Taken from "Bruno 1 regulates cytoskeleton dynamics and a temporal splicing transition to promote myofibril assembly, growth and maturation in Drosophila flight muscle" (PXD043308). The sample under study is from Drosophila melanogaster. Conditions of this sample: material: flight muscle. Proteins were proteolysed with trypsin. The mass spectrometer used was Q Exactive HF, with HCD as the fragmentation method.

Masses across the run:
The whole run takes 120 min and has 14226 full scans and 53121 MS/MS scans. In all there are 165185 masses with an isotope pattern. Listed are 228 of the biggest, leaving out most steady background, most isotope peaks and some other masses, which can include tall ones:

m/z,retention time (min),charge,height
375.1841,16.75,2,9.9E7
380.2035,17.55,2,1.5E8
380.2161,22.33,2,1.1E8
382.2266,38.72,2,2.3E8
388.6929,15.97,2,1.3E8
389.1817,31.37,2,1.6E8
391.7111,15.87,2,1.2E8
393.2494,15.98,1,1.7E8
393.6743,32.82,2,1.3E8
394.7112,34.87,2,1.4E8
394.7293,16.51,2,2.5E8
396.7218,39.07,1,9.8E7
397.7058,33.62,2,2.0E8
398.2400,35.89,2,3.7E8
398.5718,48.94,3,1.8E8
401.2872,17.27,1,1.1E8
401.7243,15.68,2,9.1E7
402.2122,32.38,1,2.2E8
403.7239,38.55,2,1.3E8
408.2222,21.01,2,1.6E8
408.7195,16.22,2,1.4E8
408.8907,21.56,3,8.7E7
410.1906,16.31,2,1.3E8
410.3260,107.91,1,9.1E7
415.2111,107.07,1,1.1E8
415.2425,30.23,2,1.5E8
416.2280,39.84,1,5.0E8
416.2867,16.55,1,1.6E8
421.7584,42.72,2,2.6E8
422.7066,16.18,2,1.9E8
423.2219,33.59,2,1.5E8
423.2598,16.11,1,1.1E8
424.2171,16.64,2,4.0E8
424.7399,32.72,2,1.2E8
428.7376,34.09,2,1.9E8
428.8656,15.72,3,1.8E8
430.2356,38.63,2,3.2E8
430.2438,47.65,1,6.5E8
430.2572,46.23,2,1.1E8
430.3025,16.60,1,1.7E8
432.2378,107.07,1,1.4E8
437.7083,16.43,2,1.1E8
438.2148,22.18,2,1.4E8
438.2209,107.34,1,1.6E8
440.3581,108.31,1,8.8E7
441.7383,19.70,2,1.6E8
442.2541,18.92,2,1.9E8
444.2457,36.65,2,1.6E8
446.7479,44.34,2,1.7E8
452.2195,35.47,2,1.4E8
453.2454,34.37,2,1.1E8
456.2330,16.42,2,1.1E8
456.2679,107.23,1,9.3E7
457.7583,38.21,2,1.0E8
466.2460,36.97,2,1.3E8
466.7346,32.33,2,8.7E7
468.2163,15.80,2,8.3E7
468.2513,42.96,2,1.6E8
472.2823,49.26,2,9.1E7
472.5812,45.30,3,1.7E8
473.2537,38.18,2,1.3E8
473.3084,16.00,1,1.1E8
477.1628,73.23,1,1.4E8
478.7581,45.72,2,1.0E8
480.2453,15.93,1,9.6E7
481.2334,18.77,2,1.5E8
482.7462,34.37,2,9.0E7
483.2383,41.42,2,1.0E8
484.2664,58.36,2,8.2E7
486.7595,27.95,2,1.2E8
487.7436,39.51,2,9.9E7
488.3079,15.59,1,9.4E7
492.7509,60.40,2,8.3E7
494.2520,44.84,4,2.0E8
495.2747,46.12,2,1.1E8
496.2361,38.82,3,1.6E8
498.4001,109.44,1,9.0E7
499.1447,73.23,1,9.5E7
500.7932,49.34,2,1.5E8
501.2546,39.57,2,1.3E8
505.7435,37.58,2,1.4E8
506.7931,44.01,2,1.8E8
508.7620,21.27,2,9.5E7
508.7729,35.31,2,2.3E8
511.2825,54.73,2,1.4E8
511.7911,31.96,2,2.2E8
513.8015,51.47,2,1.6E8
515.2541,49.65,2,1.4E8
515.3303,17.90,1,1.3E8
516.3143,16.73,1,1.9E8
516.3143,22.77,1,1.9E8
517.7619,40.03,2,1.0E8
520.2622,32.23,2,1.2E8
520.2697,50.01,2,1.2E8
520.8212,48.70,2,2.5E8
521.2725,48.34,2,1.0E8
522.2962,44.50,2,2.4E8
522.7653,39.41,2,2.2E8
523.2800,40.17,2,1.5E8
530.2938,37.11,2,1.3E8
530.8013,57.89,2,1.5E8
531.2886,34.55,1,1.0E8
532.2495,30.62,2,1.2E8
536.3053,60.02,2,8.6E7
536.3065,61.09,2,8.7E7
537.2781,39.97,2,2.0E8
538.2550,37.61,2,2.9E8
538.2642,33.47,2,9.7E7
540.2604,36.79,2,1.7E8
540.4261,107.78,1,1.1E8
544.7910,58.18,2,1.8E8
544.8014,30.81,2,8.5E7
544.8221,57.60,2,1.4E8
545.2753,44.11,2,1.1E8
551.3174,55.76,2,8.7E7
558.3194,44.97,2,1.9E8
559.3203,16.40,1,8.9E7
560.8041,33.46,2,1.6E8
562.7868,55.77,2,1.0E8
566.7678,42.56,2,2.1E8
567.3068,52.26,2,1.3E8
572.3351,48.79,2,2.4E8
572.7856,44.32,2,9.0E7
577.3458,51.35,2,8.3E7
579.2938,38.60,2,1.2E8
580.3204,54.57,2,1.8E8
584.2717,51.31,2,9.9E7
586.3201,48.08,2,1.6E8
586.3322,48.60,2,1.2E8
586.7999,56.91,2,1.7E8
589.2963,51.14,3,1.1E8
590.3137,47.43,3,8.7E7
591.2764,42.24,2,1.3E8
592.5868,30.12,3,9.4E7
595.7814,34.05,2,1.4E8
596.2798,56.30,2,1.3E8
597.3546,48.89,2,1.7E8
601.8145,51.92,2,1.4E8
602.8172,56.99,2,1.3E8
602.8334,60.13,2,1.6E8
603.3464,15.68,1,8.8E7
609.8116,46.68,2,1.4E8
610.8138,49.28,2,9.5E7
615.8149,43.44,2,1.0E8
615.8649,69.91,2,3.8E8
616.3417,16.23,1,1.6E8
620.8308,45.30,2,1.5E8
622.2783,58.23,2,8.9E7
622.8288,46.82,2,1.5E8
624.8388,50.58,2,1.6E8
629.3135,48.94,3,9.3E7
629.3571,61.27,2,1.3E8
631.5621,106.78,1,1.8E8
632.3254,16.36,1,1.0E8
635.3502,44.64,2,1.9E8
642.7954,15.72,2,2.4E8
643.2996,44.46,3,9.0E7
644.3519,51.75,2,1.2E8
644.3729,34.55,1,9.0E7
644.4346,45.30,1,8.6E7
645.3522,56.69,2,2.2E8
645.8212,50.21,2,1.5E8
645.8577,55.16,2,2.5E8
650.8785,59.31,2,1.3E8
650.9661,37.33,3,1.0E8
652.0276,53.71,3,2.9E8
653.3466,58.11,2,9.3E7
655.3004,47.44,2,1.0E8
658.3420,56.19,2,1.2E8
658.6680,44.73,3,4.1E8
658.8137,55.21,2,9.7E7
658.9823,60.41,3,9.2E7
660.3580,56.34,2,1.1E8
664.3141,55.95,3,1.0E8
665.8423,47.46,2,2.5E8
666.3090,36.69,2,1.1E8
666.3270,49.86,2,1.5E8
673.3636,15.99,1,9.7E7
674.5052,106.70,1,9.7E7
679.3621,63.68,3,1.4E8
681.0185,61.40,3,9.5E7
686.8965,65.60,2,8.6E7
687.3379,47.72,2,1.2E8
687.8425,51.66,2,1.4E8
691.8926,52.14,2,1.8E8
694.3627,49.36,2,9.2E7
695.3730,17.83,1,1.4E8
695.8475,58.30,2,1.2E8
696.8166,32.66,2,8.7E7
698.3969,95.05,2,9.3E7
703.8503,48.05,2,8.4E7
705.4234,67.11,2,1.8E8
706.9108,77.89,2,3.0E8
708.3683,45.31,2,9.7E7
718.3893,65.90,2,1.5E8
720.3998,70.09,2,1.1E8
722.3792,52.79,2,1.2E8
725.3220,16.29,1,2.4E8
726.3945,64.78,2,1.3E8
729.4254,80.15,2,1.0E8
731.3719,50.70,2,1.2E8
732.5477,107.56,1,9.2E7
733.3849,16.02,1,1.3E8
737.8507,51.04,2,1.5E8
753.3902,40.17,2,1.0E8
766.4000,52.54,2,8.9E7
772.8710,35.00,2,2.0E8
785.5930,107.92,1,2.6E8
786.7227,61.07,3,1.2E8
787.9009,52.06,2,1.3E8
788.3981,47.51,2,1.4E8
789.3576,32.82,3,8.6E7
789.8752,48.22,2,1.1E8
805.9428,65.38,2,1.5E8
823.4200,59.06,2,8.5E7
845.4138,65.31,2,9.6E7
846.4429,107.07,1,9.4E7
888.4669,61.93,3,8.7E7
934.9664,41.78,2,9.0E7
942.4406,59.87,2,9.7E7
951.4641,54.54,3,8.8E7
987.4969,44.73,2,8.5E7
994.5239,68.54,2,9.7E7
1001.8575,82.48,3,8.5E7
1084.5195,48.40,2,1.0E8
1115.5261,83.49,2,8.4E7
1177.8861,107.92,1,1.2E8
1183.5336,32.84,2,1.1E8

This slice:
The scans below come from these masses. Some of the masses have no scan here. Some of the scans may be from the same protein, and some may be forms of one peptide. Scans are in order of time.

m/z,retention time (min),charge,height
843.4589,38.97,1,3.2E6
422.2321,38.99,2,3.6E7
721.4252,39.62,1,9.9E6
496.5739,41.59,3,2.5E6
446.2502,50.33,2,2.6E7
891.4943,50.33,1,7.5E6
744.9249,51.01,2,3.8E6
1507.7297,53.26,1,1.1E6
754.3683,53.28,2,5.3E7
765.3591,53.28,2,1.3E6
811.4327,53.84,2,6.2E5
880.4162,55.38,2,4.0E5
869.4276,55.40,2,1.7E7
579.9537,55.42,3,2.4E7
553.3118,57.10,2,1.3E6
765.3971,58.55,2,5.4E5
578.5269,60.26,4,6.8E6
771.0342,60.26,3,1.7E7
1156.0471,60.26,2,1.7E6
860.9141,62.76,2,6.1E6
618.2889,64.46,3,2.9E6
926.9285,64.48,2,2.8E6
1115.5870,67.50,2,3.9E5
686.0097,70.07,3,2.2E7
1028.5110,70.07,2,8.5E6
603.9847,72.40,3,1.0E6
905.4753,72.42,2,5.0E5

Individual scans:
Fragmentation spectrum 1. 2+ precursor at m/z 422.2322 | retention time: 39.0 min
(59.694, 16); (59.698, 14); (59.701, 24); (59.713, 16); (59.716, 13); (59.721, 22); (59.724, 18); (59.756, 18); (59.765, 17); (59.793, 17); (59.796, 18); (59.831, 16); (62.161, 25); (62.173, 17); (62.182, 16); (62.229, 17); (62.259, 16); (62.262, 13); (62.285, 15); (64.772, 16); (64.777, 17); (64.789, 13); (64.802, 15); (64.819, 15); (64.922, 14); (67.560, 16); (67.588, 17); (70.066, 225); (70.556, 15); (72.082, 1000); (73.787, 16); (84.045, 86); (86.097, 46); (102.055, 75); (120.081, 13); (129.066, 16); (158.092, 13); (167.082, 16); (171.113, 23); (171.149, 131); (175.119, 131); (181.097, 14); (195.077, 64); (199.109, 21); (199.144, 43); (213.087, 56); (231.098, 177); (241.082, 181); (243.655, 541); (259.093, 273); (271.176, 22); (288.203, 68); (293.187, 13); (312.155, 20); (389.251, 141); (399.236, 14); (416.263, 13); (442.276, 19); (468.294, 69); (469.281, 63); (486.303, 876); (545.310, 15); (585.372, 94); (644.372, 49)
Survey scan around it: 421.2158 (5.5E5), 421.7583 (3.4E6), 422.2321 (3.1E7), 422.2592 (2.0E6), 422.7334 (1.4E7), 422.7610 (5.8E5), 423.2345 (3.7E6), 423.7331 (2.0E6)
Best candidate: EEVPTIR
Certainty: 0.99
Fragment ions:
175.119,y1
288.203,y2
389.251,y3
486.303,y4
243.655,y4 2+
585.372,y5
293.187,y5 2+
259.093,b2
158.092,y1-NH3
271.176,y2-NH3
468.294,y4-H2O
469.281,y4-NH3
241.082,b2-H2O
102.055,a1
231.098,a2
171.113,internal-PT-CO
181.097,internal-PT-H2O
199.109,internal-PT
70.066,imm(P)
72.082,imm(V)
84.045,imm(E-H2O)
86.097,imm(L/I)

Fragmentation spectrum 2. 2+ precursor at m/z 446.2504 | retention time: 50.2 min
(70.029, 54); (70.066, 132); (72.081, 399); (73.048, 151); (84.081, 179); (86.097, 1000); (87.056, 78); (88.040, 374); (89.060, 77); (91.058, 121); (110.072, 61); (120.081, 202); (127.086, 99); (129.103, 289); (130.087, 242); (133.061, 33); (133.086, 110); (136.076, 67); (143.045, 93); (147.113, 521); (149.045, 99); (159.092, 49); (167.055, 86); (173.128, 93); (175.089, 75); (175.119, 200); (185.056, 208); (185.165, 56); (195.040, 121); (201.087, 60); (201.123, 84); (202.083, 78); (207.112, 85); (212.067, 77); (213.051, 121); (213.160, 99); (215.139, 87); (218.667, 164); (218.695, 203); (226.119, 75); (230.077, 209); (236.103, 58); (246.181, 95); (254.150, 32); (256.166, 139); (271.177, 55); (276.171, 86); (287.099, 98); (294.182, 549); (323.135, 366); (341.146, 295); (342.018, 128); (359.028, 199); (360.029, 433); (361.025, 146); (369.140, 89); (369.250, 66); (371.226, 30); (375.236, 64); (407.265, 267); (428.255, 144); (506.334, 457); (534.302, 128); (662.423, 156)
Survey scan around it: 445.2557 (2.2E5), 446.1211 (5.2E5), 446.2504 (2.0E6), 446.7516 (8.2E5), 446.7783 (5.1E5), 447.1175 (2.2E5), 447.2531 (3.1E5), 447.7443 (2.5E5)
Best candidate: DNGVVLFK
Certainty: 0.99
Fragment ions:
147.113,y1
294.182,y2
407.265,y3
506.334,y4
662.423,y6
230.077,b2
287.099,b3
129.103,y1-H2O
130.087,y1-NH3
276.171,y2-H2O
212.067,b2-H2O
213.051,b2-NH3
369.140,b4-NH3
88.040,a1
202.083,a2
185.165,internal-VL-CO
213.160,internal-VL
256.166,internal-GVV
369.250,internal-GVVL
72.081,imm(V)
84.081,imm(K-NH3)
86.097,imm(L/I)
87.056,imm(N)
120.081,imm(F)

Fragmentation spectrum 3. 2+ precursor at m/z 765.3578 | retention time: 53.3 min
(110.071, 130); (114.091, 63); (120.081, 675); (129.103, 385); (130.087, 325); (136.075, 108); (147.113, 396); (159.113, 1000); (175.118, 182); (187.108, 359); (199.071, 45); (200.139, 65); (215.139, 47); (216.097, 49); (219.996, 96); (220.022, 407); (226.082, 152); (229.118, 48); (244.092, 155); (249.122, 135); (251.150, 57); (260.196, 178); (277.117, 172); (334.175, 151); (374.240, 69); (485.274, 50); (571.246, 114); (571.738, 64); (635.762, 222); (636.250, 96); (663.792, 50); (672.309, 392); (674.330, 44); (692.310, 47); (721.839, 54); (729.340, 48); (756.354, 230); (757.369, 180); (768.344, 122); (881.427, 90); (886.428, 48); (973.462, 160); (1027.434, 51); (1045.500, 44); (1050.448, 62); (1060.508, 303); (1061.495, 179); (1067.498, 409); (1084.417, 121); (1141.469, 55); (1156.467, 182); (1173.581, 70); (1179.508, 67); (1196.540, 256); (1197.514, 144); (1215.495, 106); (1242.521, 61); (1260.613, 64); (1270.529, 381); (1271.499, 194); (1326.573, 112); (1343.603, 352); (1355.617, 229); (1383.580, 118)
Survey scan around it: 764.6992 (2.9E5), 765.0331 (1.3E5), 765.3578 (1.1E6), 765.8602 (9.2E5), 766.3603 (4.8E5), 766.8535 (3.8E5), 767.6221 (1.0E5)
Best candidate: SVFEGELNEENLK with a sodium ion in place of a proton (+21.982 Da) (unlocalised)
Certainty: 0.90
Fragment ions:
147.113,y1
260.196,y2
374.240,y3
768.344,y6
881.427,y7
1067.498,y9
1196.540,y10
1343.603,y11
672.309,y11 2+
721.839,y12 2+
187.108,b2
334.175,b3
1027.434,b9
1156.467,b10
1270.529,b11
1383.580,b12
129.103,y1-H2O
130.087,y1-NH3
485.274,y4-H2O
1179.508,y10-NH3
1326.573,y11-NH3
663.792,y11-NH3 2+
159.113,a2
1242.521,a11
756.354,precursor-H2O 2+
216.097,internal-EN-CO
226.082,internal-EN-H2O
244.092,internal-EN
249.122,internal-FE-CO
277.117,internal-FE
120.081,imm(F)

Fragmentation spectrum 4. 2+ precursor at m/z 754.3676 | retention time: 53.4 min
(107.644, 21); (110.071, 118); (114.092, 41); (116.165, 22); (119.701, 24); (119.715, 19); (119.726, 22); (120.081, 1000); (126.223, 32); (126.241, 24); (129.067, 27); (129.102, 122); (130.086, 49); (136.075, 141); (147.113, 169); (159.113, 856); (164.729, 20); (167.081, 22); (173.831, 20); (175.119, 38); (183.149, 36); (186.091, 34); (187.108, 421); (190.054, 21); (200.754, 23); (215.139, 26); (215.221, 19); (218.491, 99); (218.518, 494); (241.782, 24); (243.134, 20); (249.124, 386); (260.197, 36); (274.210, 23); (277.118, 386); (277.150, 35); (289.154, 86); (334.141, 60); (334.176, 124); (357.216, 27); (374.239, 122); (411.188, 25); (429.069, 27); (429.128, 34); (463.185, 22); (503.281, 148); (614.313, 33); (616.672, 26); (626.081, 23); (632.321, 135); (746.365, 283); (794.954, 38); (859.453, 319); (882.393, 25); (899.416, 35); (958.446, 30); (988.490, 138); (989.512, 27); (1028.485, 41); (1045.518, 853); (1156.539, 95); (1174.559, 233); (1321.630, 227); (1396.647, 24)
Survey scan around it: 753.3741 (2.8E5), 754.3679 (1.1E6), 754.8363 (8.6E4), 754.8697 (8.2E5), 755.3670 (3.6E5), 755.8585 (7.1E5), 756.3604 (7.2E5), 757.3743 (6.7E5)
Relative to scan 3, the neutral mass is about 21.98 Da lighter. The peaks in common include scan 3's b2, b3, y1, y2 and y3. Moved by the same mass: that scan's y6 to 746.365, y7 to 859.453, y9 to 1045.518, y10 to 1174.559, y11 to 1321.630.
Best candidate: SVFEGELNEENLK
Certainty: 0.99
Fragment ions:
147.113,y1
260.197,y2
374.239,y3
503.281,y4
632.321,y5
746.365,y6
859.453,y7
988.490,y8
1045.518,y9
1174.559,y10
1321.630,y11
187.108,b2
334.176,b3
129.102,y1-H2O
130.086,y1-NH3
357.216,y3-NH3
614.313,y5-H2O
1028.485,y9-NH3
1156.539,y10-H2O
159.113,a2
215.139,internal-EL-CO
243.134,internal-EL
249.124,internal-FE-CO
277.118,internal-FE
334.141,internal-FEG
463.185,internal-FEGE
120.081,imm(F)

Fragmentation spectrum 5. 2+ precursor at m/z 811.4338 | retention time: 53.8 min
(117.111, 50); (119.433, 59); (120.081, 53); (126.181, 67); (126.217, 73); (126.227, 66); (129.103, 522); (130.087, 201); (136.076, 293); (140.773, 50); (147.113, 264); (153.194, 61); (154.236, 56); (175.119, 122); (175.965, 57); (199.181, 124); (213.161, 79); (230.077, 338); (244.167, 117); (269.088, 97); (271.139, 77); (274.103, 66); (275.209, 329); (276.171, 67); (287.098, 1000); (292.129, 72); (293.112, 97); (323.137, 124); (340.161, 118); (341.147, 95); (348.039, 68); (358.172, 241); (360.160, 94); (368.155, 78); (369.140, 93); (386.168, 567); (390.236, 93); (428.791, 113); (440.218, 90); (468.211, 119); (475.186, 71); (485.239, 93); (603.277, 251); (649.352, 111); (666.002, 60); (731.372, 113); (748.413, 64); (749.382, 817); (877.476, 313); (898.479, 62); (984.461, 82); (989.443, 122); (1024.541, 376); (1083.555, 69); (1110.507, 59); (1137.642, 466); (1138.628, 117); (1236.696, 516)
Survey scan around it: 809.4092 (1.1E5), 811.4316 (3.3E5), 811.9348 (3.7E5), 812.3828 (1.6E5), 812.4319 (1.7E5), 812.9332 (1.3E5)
Compared with scan 2, this peptide measures about 730.37 Da heavier. Shared peaks include that scan's b2, b3 and y1. Shifted by that mass: that scan's y2 to 1024.541 (y8 here), y3 to 1137.642 (y9 here), y4 to 1236.696 (y10 here).
Best candidate: DNGVVLFKPFDDKK
Certainty: 0.99
Fragment ions:
147.113,y1
275.209,y2
390.236,y3
749.382,y6
877.476,y7
1024.541,y8
1137.642,y9
1236.696,y10
230.077,b2
287.098,b3
386.168,b4
485.239,b5
129.103,y1-H2O
130.087,y1-NH3
731.372,y6-H2O
269.088,b3-H2O
368.155,b4-H2O
369.140,b4-NH3
468.211,b5-NH3
358.172,a4
213.161,internal-VL
271.139,internal-NGV
276.171,internal-FK
475.186,internal-PFDD
603.277,internal-PFDDK
120.081,imm(F)

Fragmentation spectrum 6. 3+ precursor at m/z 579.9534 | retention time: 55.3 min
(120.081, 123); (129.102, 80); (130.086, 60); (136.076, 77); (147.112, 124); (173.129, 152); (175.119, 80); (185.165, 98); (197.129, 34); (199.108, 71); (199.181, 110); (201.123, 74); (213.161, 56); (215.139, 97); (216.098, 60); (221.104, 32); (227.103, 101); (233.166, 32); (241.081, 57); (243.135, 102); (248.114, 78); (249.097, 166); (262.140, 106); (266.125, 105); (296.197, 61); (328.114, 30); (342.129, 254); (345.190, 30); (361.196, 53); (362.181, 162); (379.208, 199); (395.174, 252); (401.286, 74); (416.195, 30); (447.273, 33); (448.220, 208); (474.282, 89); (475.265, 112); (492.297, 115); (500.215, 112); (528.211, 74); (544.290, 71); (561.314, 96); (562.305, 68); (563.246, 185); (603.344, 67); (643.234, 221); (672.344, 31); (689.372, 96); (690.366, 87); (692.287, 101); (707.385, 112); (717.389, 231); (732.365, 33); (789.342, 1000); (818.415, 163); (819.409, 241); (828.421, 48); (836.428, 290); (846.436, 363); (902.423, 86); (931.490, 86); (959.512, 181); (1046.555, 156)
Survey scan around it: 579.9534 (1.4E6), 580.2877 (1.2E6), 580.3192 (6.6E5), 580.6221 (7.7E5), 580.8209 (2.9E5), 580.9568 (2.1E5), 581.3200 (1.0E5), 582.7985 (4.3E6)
Best candidate: QHLLSQELPEDWDK
Certainty: 0.99
Fragment ions:
147.112,y1
262.140,y2
448.220,y3
563.246,y4
692.287,y5
789.342,y6
395.174,y6 2+
902.423,y7
266.125,b2
379.208,b3
492.297,b4
707.385,b6
836.428,b7
475.265,b8 2+
1046.555,b9
129.102,y1-H2O
130.086,y1-NH3
216.098,y3-NH3 2+
248.114,b2-H2O
249.097,b2-NH3
361.196,b3-H2O
362.181,b3-NH3
474.282,b4-H2O
561.314,b5-H2O
562.305,b5-NH3
689.372,b6-H2O
690.366,b6-NH3
345.190,b6-H2O 2+
818.415,b7-H2O
819.409,b7-NH3
931.490,b8-H2O
199.108,internal-PE-CO
215.139,internal-EL-CO
227.103,internal-PE
243.135,internal-EL
342.129,internal-PED
528.211,internal-PEDW
643.234,internal-PEDWD
Probably mixed in: LSIENSDLLR, 2+, precursor 580.32. Ions: y1 175.119, b2 201.123, y3 401.286, y5 603.344, y6 717.389, y7 846.436, y8 959.512

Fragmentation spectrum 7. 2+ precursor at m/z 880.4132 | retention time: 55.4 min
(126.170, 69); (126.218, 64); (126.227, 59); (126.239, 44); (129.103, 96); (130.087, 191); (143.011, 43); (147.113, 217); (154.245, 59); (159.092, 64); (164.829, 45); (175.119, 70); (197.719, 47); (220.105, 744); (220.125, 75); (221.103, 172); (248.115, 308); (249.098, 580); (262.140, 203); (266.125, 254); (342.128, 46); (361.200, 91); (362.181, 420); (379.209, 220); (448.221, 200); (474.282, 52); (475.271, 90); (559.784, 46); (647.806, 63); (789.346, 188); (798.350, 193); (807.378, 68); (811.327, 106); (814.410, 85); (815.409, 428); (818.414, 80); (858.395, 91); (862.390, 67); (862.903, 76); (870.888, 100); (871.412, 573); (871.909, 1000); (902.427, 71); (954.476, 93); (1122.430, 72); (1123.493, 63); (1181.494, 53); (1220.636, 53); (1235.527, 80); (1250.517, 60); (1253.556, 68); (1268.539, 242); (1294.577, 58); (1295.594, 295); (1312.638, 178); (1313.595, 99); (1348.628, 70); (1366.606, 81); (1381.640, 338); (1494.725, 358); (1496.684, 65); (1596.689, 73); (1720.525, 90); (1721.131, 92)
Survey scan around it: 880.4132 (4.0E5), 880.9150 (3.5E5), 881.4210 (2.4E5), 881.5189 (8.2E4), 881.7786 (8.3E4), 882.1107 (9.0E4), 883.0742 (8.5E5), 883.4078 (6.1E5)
Compared with scan 6, the neutral mass is about 21.97 Da heavier. Recurring here: that scan's b2, b3, y1, y2, y3, y6 and y7. Moved by the same mass: scan 6's b7 to 858.395.
Best candidate: QHLLSQELPEDWDK plus a sodium ion in place of a proton (+21.982 Da), site not determined
Certainty: 0.90
Fragment ions:
147.113,y1
262.140,y2
448.221,y3
789.346,y6
902.427,y7
1181.494,y9
1268.539,y10
1381.640,y11
1494.725,y12
266.125,b2
379.209,b3
858.395,b7
1312.638,b11
807.378,b13 2+
129.103,y1-H2O
130.087,y1-NH3
1250.517,y10-H2O
248.115,b2-H2O
249.098,b2-NH3
361.200,b3-H2O
362.181,b3-NH3
474.282,b4-H2O
475.271,b4-NH3
954.476,b8-NH3
1295.594,b11-NH3
647.806,b11-H2O 2+
1596.689,b13-NH3
798.350,b13-H2O 2+
871.412,precursor-H2O 2+
871.909,precursor-NH3 2+
342.128,internal-PED
159.092,imm(W)

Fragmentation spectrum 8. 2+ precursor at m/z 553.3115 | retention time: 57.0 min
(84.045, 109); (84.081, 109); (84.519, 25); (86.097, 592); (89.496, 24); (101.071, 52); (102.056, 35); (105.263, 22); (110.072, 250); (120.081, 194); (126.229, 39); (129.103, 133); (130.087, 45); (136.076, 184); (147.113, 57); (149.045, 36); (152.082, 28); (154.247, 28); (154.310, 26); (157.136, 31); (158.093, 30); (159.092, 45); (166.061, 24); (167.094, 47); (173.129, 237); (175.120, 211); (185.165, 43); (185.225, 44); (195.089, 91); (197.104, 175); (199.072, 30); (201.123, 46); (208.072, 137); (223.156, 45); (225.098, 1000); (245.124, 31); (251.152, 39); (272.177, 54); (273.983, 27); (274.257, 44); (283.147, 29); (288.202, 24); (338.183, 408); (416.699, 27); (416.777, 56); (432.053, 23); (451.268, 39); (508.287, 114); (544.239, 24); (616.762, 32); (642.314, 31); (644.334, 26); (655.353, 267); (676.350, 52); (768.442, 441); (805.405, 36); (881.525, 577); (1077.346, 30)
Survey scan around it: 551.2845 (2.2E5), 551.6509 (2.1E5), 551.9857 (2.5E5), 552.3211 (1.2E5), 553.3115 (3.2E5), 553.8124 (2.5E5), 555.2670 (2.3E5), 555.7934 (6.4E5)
Best candidate: SHLLFFVSR
Certainty: 0.99
Fragment ions:
175.120,y1
508.287,y4
655.353,y5
768.442,y6
881.525,y7
225.098,b2
338.183,b3
451.268,b4
158.093,y1-NH3
245.124,y2-NH3
197.104,a2
223.156,internal-HL-CO
251.152,internal-HL
86.097,imm(L/I)
110.072,imm(H)
120.081,imm(F)

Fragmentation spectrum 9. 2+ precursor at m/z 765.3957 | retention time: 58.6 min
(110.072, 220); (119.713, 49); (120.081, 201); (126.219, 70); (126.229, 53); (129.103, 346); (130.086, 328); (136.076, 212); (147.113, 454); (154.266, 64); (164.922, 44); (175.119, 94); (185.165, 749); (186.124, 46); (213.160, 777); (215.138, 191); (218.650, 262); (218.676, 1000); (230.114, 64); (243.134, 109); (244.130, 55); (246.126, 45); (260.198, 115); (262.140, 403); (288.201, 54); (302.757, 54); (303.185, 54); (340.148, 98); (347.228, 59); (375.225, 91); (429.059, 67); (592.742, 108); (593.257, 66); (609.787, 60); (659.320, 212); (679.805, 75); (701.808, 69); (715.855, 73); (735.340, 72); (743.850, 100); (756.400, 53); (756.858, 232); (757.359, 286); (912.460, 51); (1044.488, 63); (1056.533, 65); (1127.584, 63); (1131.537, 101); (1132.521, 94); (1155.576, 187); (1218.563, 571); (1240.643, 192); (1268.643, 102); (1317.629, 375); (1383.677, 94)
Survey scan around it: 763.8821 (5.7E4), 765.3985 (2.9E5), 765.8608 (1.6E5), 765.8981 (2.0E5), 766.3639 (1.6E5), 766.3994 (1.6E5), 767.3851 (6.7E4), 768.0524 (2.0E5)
Best candidate: VLVSSNFESVALDK plus a sodium ion in place of a proton (+21.982 Da), site not determined
Certainty: 0.90
Fragment ions:
147.113,y1
262.140,y2
375.225,y3
1044.488,y9
1131.537,y10
1218.563,y11
609.787,y11 2+
1317.629,y12
659.320,y12 2+
715.855,y13 2+
213.160,b2
1155.576,b11
1268.643,b12
1383.677,b13
129.103,y1-H2O
130.086,y1-NH3
244.130,y2-H2O
185.165,a2
756.400,precursor-H2O 2+
120.081,imm(F)

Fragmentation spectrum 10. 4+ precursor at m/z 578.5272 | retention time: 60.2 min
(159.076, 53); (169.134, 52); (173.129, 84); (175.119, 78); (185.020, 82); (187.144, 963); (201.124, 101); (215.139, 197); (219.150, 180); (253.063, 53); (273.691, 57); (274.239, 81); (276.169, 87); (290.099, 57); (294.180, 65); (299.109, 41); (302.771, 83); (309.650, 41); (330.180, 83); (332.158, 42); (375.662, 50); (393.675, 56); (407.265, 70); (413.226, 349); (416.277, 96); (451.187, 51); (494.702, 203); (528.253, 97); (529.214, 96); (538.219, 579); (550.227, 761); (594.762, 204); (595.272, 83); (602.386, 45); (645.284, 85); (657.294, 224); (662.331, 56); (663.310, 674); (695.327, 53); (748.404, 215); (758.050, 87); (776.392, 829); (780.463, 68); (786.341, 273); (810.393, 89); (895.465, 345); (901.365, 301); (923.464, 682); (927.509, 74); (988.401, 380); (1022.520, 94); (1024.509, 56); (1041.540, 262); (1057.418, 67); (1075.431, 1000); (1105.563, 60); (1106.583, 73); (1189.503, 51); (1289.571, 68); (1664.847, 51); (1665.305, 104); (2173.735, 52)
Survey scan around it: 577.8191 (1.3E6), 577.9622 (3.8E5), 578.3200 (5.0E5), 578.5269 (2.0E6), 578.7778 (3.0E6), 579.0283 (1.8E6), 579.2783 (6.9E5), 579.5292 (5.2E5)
Best candidate: YRDDILFVTISSDEEDHTR
Certainty: 0.99
Fragment ions:
175.119,y1
276.169,y2
413.226,y3
528.253,y4
657.294,y5
786.341,y6
393.675,y6 2+
901.365,y7
451.187,y7 2+
988.401,y8
494.702,y8 2+
1075.431,y9
538.219,y9 2+
594.762,y10 2+
1289.571,y11
645.284,y11 2+
550.227,b4
663.310,b5
332.158,b5 2+
776.392,b6
923.464,b7
1057.418,y9-H2O
529.214,y9-H2O 2+
1105.563,b9-H2O
748.404,a6
895.465,a7
173.129,internal-VT-CO
187.144,internal-TI-CO
201.124,internal-VT
215.139,internal-TI
290.099,internal-SSD

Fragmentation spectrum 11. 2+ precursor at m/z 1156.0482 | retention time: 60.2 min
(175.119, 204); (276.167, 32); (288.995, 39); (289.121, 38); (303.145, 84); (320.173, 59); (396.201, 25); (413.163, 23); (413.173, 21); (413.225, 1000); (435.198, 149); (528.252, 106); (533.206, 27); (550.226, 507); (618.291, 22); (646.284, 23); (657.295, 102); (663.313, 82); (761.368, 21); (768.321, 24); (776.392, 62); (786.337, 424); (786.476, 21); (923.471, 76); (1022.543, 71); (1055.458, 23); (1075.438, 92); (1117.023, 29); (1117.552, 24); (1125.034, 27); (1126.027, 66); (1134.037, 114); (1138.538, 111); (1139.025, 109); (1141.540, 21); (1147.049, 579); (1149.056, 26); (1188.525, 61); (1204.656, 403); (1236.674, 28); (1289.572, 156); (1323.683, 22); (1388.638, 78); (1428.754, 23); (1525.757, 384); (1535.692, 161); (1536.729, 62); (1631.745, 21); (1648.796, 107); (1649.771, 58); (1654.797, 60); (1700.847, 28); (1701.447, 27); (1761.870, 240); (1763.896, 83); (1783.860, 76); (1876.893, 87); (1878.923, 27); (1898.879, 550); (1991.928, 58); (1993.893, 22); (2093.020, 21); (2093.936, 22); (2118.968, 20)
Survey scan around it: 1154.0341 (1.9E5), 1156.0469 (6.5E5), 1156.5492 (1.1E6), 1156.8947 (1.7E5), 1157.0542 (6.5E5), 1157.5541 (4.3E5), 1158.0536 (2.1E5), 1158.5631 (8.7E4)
The same neutral mass as scan 10, in a different charge state and at about the same time. The peaks in common include that scan's y1, y2, y3, y4, y5, y6, y9 and y11.
Best candidate: YRDDILFVTISSDEEDHTR
Certainty: 0.99
Fragment ions:
175.119,y1
276.167,y2
413.225,y3
528.252,y4
657.295,y5
786.337,y6
1075.438,y9
1188.525,y10
1289.572,y11
1388.638,y12
1535.692,y13
1648.796,y14
1761.870,y15
1876.893,y16
1991.928,y17
320.173,b2
435.198,b3
550.226,b4
663.313,b5
776.392,b6
923.471,b7
1022.543,b8
1236.674,b10
1323.683,b11
1525.757,b13
1654.797,b14
1783.860,b15
1898.879,b16
396.201,y3-NH3
768.321,y6-H2O
1631.745,y14-NH3
303.145,b2-NH3
533.206,b4-NH3
646.284,b5-NH3
2118.968,b18-H2O
1147.049,precursor-H2O 2+

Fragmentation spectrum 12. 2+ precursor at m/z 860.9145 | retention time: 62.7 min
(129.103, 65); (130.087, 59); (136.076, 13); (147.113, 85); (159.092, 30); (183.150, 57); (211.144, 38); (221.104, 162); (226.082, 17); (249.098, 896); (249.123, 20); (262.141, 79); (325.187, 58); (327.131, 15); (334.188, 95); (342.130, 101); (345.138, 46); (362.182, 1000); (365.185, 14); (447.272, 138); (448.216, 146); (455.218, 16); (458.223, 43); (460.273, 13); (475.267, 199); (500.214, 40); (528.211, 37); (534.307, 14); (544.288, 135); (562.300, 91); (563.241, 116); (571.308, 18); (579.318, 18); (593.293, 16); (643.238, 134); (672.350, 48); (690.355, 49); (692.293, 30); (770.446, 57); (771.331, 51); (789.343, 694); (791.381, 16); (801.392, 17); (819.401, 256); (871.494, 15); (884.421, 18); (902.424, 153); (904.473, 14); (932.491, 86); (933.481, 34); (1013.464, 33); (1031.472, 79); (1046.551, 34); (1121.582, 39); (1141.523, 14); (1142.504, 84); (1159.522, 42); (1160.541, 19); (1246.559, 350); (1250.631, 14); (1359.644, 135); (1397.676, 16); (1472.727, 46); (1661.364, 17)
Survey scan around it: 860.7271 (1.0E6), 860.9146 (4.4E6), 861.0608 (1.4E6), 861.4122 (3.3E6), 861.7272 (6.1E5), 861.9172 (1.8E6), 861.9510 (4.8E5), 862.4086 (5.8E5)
Against scan 6, the neutral mass is about 17.02 Da lighter. Recurring here: that scan's y1, y2, y3, y4, y5, y6 and y7. Moved by the same mass: that scan's b2 to 249.098, b3 to 362.182, b4 to 475.267, b6 to 690.355, b7 to 819.401.
Best candidate: [-17.0265]-QHLLSQELPEDWDK
Certainty: 0.99
Fragment ions:
147.113,y1
262.141,y2
448.216,y3
563.241,y4
692.293,y5
789.343,y6
902.424,y7
1031.472,y8
1159.522,y9
1246.559,y10
1359.644,y11
1472.727,y12
249.098,b2
362.182,b3
475.267,b4
562.300,b5
690.355,b6
819.401,b7
932.491,b8
129.103,y1-H2O
130.087,y1-NH3
771.331,y6-H2O
884.421,y7-H2O
1013.464,y8-H2O
1141.523,y9-H2O
1142.504,y9-NH3
544.288,b5-H2O
672.350,b6-H2O
801.392,b7-H2O
221.104,a2
334.188,a3
447.272,a4
534.307,a5
183.150,internal-LP-CO
211.144,internal-LP
327.131,internal-SQE-H2O
342.130,internal-PED
345.138,internal-SQE
455.218,internal-LPED
458.223,internal-LSQE
528.211,internal-PEDW
643.238,internal-PEDWD
159.092,imm(W)

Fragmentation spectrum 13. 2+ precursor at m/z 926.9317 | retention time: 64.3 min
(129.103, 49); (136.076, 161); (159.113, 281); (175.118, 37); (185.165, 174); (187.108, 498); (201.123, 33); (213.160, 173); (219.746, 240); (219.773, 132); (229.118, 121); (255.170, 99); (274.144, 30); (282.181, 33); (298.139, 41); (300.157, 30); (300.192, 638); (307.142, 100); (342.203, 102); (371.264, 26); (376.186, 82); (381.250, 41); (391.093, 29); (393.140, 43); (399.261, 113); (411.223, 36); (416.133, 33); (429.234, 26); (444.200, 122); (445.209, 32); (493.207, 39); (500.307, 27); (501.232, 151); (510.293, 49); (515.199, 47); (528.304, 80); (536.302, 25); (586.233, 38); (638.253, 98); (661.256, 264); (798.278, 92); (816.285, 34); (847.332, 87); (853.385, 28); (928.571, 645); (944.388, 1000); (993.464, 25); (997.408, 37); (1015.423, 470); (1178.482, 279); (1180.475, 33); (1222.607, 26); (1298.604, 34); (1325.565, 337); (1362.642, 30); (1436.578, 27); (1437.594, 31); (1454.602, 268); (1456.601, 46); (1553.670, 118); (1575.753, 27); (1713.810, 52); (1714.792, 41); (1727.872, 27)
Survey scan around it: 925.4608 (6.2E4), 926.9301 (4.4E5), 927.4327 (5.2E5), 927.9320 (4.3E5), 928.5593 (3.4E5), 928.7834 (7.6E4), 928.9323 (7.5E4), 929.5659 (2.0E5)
Best candidate: SVLVEFYAPWC[+57.0215]GHC[+57.0215]K
Certainty: 0.99
Fragment ions:
307.142,y2
444.200,y3
661.256,y5
847.332,y6
944.388,y7
1015.423,y8
1178.482,y9
1325.565,y10
1454.602,y11
1553.670,y12
187.108,b2
300.192,b3
399.261,b4
528.304,b5
129.103,y1-H2O
1436.578,y11-H2O
282.181,b3-H2O
381.250,b4-H2O
510.293,b5-H2O
159.113,a2
371.264,a4
500.307,a5
185.165,internal-VL-CO
201.123,internal-VE-CO
213.160,internal-VL
229.118,internal-VE
342.203,internal-LVE
376.186,internal-VEF
638.253,internal-PWC[+57.0215]GH
798.278,internal-PWC[+57.0215]GHC[+57.0215]
136.076,imm(Y)

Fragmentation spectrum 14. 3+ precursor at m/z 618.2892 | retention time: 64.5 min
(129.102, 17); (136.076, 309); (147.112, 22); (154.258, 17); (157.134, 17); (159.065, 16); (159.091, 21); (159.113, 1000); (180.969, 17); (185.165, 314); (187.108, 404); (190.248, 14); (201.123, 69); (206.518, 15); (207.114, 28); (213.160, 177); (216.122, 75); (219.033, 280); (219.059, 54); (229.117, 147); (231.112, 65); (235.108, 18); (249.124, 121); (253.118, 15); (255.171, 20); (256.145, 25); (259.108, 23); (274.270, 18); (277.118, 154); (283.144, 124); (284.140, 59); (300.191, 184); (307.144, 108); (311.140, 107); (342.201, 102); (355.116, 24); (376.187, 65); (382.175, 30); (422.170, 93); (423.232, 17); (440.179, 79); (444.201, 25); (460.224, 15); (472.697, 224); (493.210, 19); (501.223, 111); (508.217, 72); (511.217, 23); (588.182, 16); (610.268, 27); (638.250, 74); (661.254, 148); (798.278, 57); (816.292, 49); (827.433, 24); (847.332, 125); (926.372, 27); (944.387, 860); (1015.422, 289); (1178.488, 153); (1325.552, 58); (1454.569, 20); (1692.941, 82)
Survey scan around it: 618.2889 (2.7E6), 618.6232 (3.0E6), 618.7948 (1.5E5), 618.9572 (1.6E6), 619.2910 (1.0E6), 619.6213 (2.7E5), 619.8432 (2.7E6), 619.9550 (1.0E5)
Same neutral mass as scan 13, in a different charge state and at about the same time. Recurring here: scan 13's y2, y3, y5, y6, y7, y8, y9 and y10.
Best candidate: SVLVEFYAPWC[+57.0215]GHC[+57.0215]K
Certainty: 0.99
Fragment ions:
147.112,y1
307.144,y2
444.201,y3
501.223,y4
661.254,y5
847.332,y6
944.387,y7
472.697,y7 2+
1015.422,y8
508.217,y8 2+
1178.488,y9
1325.552,y10
187.108,b2
300.191,b3
129.102,y1-H2O
159.113,a2
185.165,internal-VL-CO
201.123,internal-VE-CO
207.114,internal-YA-CO
213.160,internal-VL
229.117,internal-VE
235.108,internal-YA
249.124,internal-EF-CO
256.145,internal-PW-CO
259.108,internal-EF-H2O
277.118,internal-EF
283.144,internal-FY-CO
284.140,internal-PW
311.140,internal-FY
342.201,internal-LVE
355.116,internal-C[+57.0215]GH
376.187,internal-VEF
382.175,internal-FYA
422.170,internal-EFY-H2O
440.179,internal-EFY
511.217,internal-EFYA
638.250,internal-PWC[+57.0215]GH
798.278,internal-PWC[+57.0215]GHC[+57.0215]
136.076,imm(Y)
159.091,imm(W)

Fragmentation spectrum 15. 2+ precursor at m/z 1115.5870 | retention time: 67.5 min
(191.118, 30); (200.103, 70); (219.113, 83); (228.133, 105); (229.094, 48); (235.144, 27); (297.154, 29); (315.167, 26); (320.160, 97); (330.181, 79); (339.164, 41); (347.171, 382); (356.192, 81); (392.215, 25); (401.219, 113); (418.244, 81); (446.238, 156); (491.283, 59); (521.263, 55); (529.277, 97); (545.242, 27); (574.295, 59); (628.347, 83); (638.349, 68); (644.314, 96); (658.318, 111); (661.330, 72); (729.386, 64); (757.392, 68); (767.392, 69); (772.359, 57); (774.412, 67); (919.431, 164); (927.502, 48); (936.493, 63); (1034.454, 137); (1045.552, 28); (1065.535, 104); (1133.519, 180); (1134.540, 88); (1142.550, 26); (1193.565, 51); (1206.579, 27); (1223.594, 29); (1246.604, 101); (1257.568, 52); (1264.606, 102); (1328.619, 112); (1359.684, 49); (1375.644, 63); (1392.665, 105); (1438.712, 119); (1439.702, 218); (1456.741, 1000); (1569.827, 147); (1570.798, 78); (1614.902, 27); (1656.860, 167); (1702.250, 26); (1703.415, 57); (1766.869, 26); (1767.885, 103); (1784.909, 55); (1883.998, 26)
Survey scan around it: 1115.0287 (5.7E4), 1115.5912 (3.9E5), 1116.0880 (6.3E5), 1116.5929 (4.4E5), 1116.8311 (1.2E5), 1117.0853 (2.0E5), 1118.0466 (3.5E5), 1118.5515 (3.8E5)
Best candidate: FAQVQSLPLIVDFNHESASK
Certainty: 0.90
Fragment ions:
392.215,y4
521.263,y5
658.318,y6
772.359,y7
919.431,y8
1034.454,y9
1133.519,y10
1246.604,y11
1359.684,y12
1456.741,y13
1569.827,y14
1656.860,y15
1784.909,y16
1883.998,y17
219.113,b2
347.171,b3
446.238,b4
574.295,b5
661.330,b6
774.412,b7
1438.712,y13-H2O
1439.702,y13-NH3
1767.885,y16-NH3
644.314,b6-NH3
757.392,b7-NH3
191.118,a2
418.244,a4
200.103,internal-AQ
228.133,internal-QV
297.154,internal-VQS-H2O
315.167,internal-VQS
356.192,internal-QVQ
Probably mixed in: VYGLNNIQADEM[+15.9949]VEFSSGLK, 2+, precursor 1115.54. Ions: b3 320.160, y5 491.283, y6 638.349, y7 767.392, y11 1257.568

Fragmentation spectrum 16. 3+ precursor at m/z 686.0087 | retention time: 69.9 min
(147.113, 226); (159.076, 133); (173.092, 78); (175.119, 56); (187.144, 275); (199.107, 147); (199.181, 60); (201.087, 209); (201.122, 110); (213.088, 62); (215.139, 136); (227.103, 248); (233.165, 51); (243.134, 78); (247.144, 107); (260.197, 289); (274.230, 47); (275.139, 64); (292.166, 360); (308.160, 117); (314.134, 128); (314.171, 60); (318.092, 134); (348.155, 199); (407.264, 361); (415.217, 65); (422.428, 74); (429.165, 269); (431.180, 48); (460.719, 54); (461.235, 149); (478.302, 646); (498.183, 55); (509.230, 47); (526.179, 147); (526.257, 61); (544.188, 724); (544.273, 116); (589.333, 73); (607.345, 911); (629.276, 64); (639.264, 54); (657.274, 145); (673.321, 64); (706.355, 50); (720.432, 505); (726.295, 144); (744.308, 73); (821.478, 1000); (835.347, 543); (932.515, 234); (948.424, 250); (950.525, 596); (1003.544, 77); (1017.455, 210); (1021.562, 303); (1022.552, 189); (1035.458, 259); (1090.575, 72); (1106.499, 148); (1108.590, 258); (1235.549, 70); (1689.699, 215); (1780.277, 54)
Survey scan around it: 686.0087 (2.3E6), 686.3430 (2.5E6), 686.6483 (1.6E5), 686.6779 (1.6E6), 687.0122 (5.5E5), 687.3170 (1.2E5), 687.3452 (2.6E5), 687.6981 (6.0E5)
Best candidate: YKPESDDLSAETIEAFLK
Certainty: 0.99
Fragment ions:
147.113,y1
260.197,y2
407.264,y3
478.302,y4
607.345,y5
720.432,y6
821.478,y7
950.525,y8
1021.562,y9
1108.590,y10
292.166,b2
835.347,b7
948.424,b8
1035.458,b9
1106.499,b10
1235.549,b11
589.333,y5-H2O
932.515,y8-H2O
1003.544,y9-H2O
1090.575,y10-H2O
275.139,b2-NH3
1017.455,b9-H2O
509.230,b9-H2O 2+
159.076,internal-SA
173.092,internal-AE-CO
187.144,internal-TI-CO
199.107,internal-PE-CO
201.087,internal-AE
201.122,internal-LS
215.139,internal-TI
227.103,internal-PE
243.134,internal-IE
314.134,internal-PES
314.171,internal-IEA
318.092,internal-SDD
348.155,internal-EAF
415.217,internal-AETI
429.165,internal-PESD
431.180,internal-SDDL
544.188,internal-PESDD
657.274,internal-PESDDL

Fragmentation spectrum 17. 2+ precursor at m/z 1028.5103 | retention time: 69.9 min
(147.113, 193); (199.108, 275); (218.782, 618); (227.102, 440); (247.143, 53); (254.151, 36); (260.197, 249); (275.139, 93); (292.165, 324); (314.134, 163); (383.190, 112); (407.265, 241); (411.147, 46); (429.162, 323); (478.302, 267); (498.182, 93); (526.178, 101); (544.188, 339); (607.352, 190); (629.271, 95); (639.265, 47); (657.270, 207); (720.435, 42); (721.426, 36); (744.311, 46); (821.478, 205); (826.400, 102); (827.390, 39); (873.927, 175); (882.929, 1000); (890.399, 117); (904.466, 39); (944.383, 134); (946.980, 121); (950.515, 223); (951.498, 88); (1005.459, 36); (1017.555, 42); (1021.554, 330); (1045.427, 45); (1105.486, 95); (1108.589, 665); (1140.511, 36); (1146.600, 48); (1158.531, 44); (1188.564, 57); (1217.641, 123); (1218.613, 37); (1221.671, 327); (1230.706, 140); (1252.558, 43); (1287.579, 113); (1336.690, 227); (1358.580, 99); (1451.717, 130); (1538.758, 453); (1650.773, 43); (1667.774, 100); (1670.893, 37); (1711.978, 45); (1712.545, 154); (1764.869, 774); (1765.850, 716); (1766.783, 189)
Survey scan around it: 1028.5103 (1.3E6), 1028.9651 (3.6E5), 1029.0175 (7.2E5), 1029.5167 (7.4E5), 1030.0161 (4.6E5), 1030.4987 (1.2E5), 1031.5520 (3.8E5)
The same neutral mass as scan 16, at another charge and at about the same time. Recurring here: scan 16's y3, y4, y5, y6, y7, y8, y9 and y10.
Best candidate: YKPESDDLSAETIEAFLK
Certainty: 0.99
Fragment ions:
147.113,y1
260.197,y2
407.265,y3
478.302,y4
607.352,y5
720.435,y6
821.478,y7
950.515,y8
1021.554,y9
1108.589,y10
1221.671,y11
1336.690,y12
1451.717,y13
1538.758,y14
1764.869,y16
882.929,y16 2+
946.980,y17 2+
292.165,b2
1650.773,y15-NH3
873.927,y16-H2O 2+
275.139,b2-NH3
890.399,b16-NH3 2+
199.108,internal-PE-CO
227.102,internal-PE
314.134,internal-PES
429.162,internal-PESD
544.188,internal-PESDD
657.270,internal-PESDDL

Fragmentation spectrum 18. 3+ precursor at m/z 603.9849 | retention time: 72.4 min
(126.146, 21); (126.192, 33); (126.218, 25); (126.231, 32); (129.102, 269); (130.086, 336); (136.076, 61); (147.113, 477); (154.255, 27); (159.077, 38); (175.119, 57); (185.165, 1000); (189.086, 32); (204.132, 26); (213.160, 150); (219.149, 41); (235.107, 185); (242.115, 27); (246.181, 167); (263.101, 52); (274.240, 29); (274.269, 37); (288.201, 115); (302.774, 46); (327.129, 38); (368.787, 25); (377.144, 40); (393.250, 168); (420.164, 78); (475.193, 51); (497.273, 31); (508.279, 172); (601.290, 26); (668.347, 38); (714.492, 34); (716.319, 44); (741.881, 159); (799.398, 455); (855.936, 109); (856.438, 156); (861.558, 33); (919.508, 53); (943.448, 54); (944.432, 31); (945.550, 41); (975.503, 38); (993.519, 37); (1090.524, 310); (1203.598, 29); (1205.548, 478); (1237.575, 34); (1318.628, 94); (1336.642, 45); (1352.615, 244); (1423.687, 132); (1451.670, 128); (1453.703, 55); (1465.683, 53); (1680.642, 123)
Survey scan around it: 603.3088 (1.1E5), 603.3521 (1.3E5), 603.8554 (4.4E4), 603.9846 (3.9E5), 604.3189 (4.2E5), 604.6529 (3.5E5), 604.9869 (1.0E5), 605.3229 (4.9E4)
Best candidate: VIDFNLDRTLDDFVK
Certainty: 0.99
Fragment ions:
147.113,y1
246.181,y2
393.250,y3
508.279,y4
497.273,y8 2+
668.347,y11 2+
741.881,y12 2+
799.398,y13 2+
855.936,y14 2+
213.160,b2
129.102,y1-H2O
130.086,y1-NH3
185.165,a2
235.107,internal-DF-CO
263.101,internal-DF
377.144,internal-DFN
856.438,y14 2+ isotope

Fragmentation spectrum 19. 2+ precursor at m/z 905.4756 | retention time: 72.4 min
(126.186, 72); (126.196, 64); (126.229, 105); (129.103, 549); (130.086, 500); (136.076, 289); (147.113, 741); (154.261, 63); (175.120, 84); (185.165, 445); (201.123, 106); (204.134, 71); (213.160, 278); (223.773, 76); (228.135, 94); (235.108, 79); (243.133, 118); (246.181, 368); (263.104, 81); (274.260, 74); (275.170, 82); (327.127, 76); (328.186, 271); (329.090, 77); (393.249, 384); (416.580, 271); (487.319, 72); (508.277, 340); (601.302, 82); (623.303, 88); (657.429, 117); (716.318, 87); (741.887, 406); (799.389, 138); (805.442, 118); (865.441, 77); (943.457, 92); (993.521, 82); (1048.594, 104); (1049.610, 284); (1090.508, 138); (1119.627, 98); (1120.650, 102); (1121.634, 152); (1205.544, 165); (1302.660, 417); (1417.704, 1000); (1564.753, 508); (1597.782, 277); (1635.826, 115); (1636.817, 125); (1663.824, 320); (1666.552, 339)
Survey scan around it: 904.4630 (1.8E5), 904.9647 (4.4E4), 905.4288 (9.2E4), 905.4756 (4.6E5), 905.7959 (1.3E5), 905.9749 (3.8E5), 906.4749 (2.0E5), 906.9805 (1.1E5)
Same neutral mass as scan 18, in a different charge state and at about the same time. The peaks in common include that scan's b2, y1, y2, y3, y4, y12 2+ and y13 2+.
Best candidate: VIDFNLDRTLDDFVK
Certainty: 0.99
Fragment ions:
147.113,y1
246.181,y2
393.249,y3
508.277,y4
623.303,y5
993.521,y8
741.887,y12 2+
1597.782,y13
799.389,y13 2+
213.160,b2
328.186,b3
1302.660,b11
1417.704,b12
1564.753,b13
1663.824,b14
129.103,y1-H2O
130.086,y1-NH3
185.165,a2
1635.826,a14
228.135,internal-NL
235.108,internal-DF-CO
263.104,internal-DF
1636.817,a14 isotope

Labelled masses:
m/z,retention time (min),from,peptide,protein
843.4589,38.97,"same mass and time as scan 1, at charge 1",EEVPTIR,Pdi
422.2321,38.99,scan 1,EEVPTIR,Pdi
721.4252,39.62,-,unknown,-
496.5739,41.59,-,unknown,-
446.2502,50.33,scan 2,DNGVVLFK,Pdi
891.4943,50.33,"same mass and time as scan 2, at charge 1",DNGVVLFK,Pdi
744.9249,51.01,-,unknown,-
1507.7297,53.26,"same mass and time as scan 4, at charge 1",SVFEGELNEENLK,Pdi
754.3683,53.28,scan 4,SVFEGELNEENLK,Pdi
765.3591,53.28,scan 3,SVFEGELNEENLK with a sodium ion in place of a proton (+21.982 Da); the site is not settled,Pdi
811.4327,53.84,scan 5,DNGVVLFKPFDDKK,Pdi
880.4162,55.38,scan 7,"QHLLSQELPEDWDK, carrying a sodium ion in place of a proton (+21.982 Da) at an undetermined site",Pdi
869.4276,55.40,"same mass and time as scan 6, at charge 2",QHLLSQELPEDWDK,Pdi
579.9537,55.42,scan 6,QHLLSQELPEDWDK,Pdi
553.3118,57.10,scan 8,SHLLFFVSR,Pdi
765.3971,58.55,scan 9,VLVSSNFESVALDK with a sodium ion in place of a proton (+21.982 Da); the site is not settled,Pdi
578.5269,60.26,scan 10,YRDDILFVTISSDEEDHTR,Pdi
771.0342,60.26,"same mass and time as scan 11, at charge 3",YRDDILFVTISSDEEDHTR,Pdi
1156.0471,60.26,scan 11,YRDDILFVTISSDEEDHTR,Pdi
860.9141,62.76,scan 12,[-17.0265]-QHLLSQELPEDWDK,Pdi
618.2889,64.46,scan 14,SVLVEFYAPWC[+57.0215]GHC[+57.0215]K,Pdi
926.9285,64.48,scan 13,SVLVEFYAPWC[+57.0215]GHC[+57.0215]K,Pdi
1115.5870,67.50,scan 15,FAQVQSLPLIVDFNHESASK,Pdi
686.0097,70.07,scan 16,YKPESDDLSAETIEAFLK,Pdi
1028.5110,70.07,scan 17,YKPESDDLSAETIEAFLK,Pdi
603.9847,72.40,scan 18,VIDFNLDRTLDDFVK,Pdi
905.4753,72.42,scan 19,VIDFNLDRTLDDFVK,Pdi

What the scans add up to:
- Scans 1, 2, 3, 4, 5, 6, 7, 8, 9, 10, 11, 12, 13, 14, 15, 16, 17, 18 and 19: 12 peptides of Protein disulfide-isomerase (Pdi, P54399). These scans cover residues 200-226, 228-247, 255-263, 282-300, 310-316, 327-344, 353-366, 371-384, 387-401 and 453-467 of its 496 residues.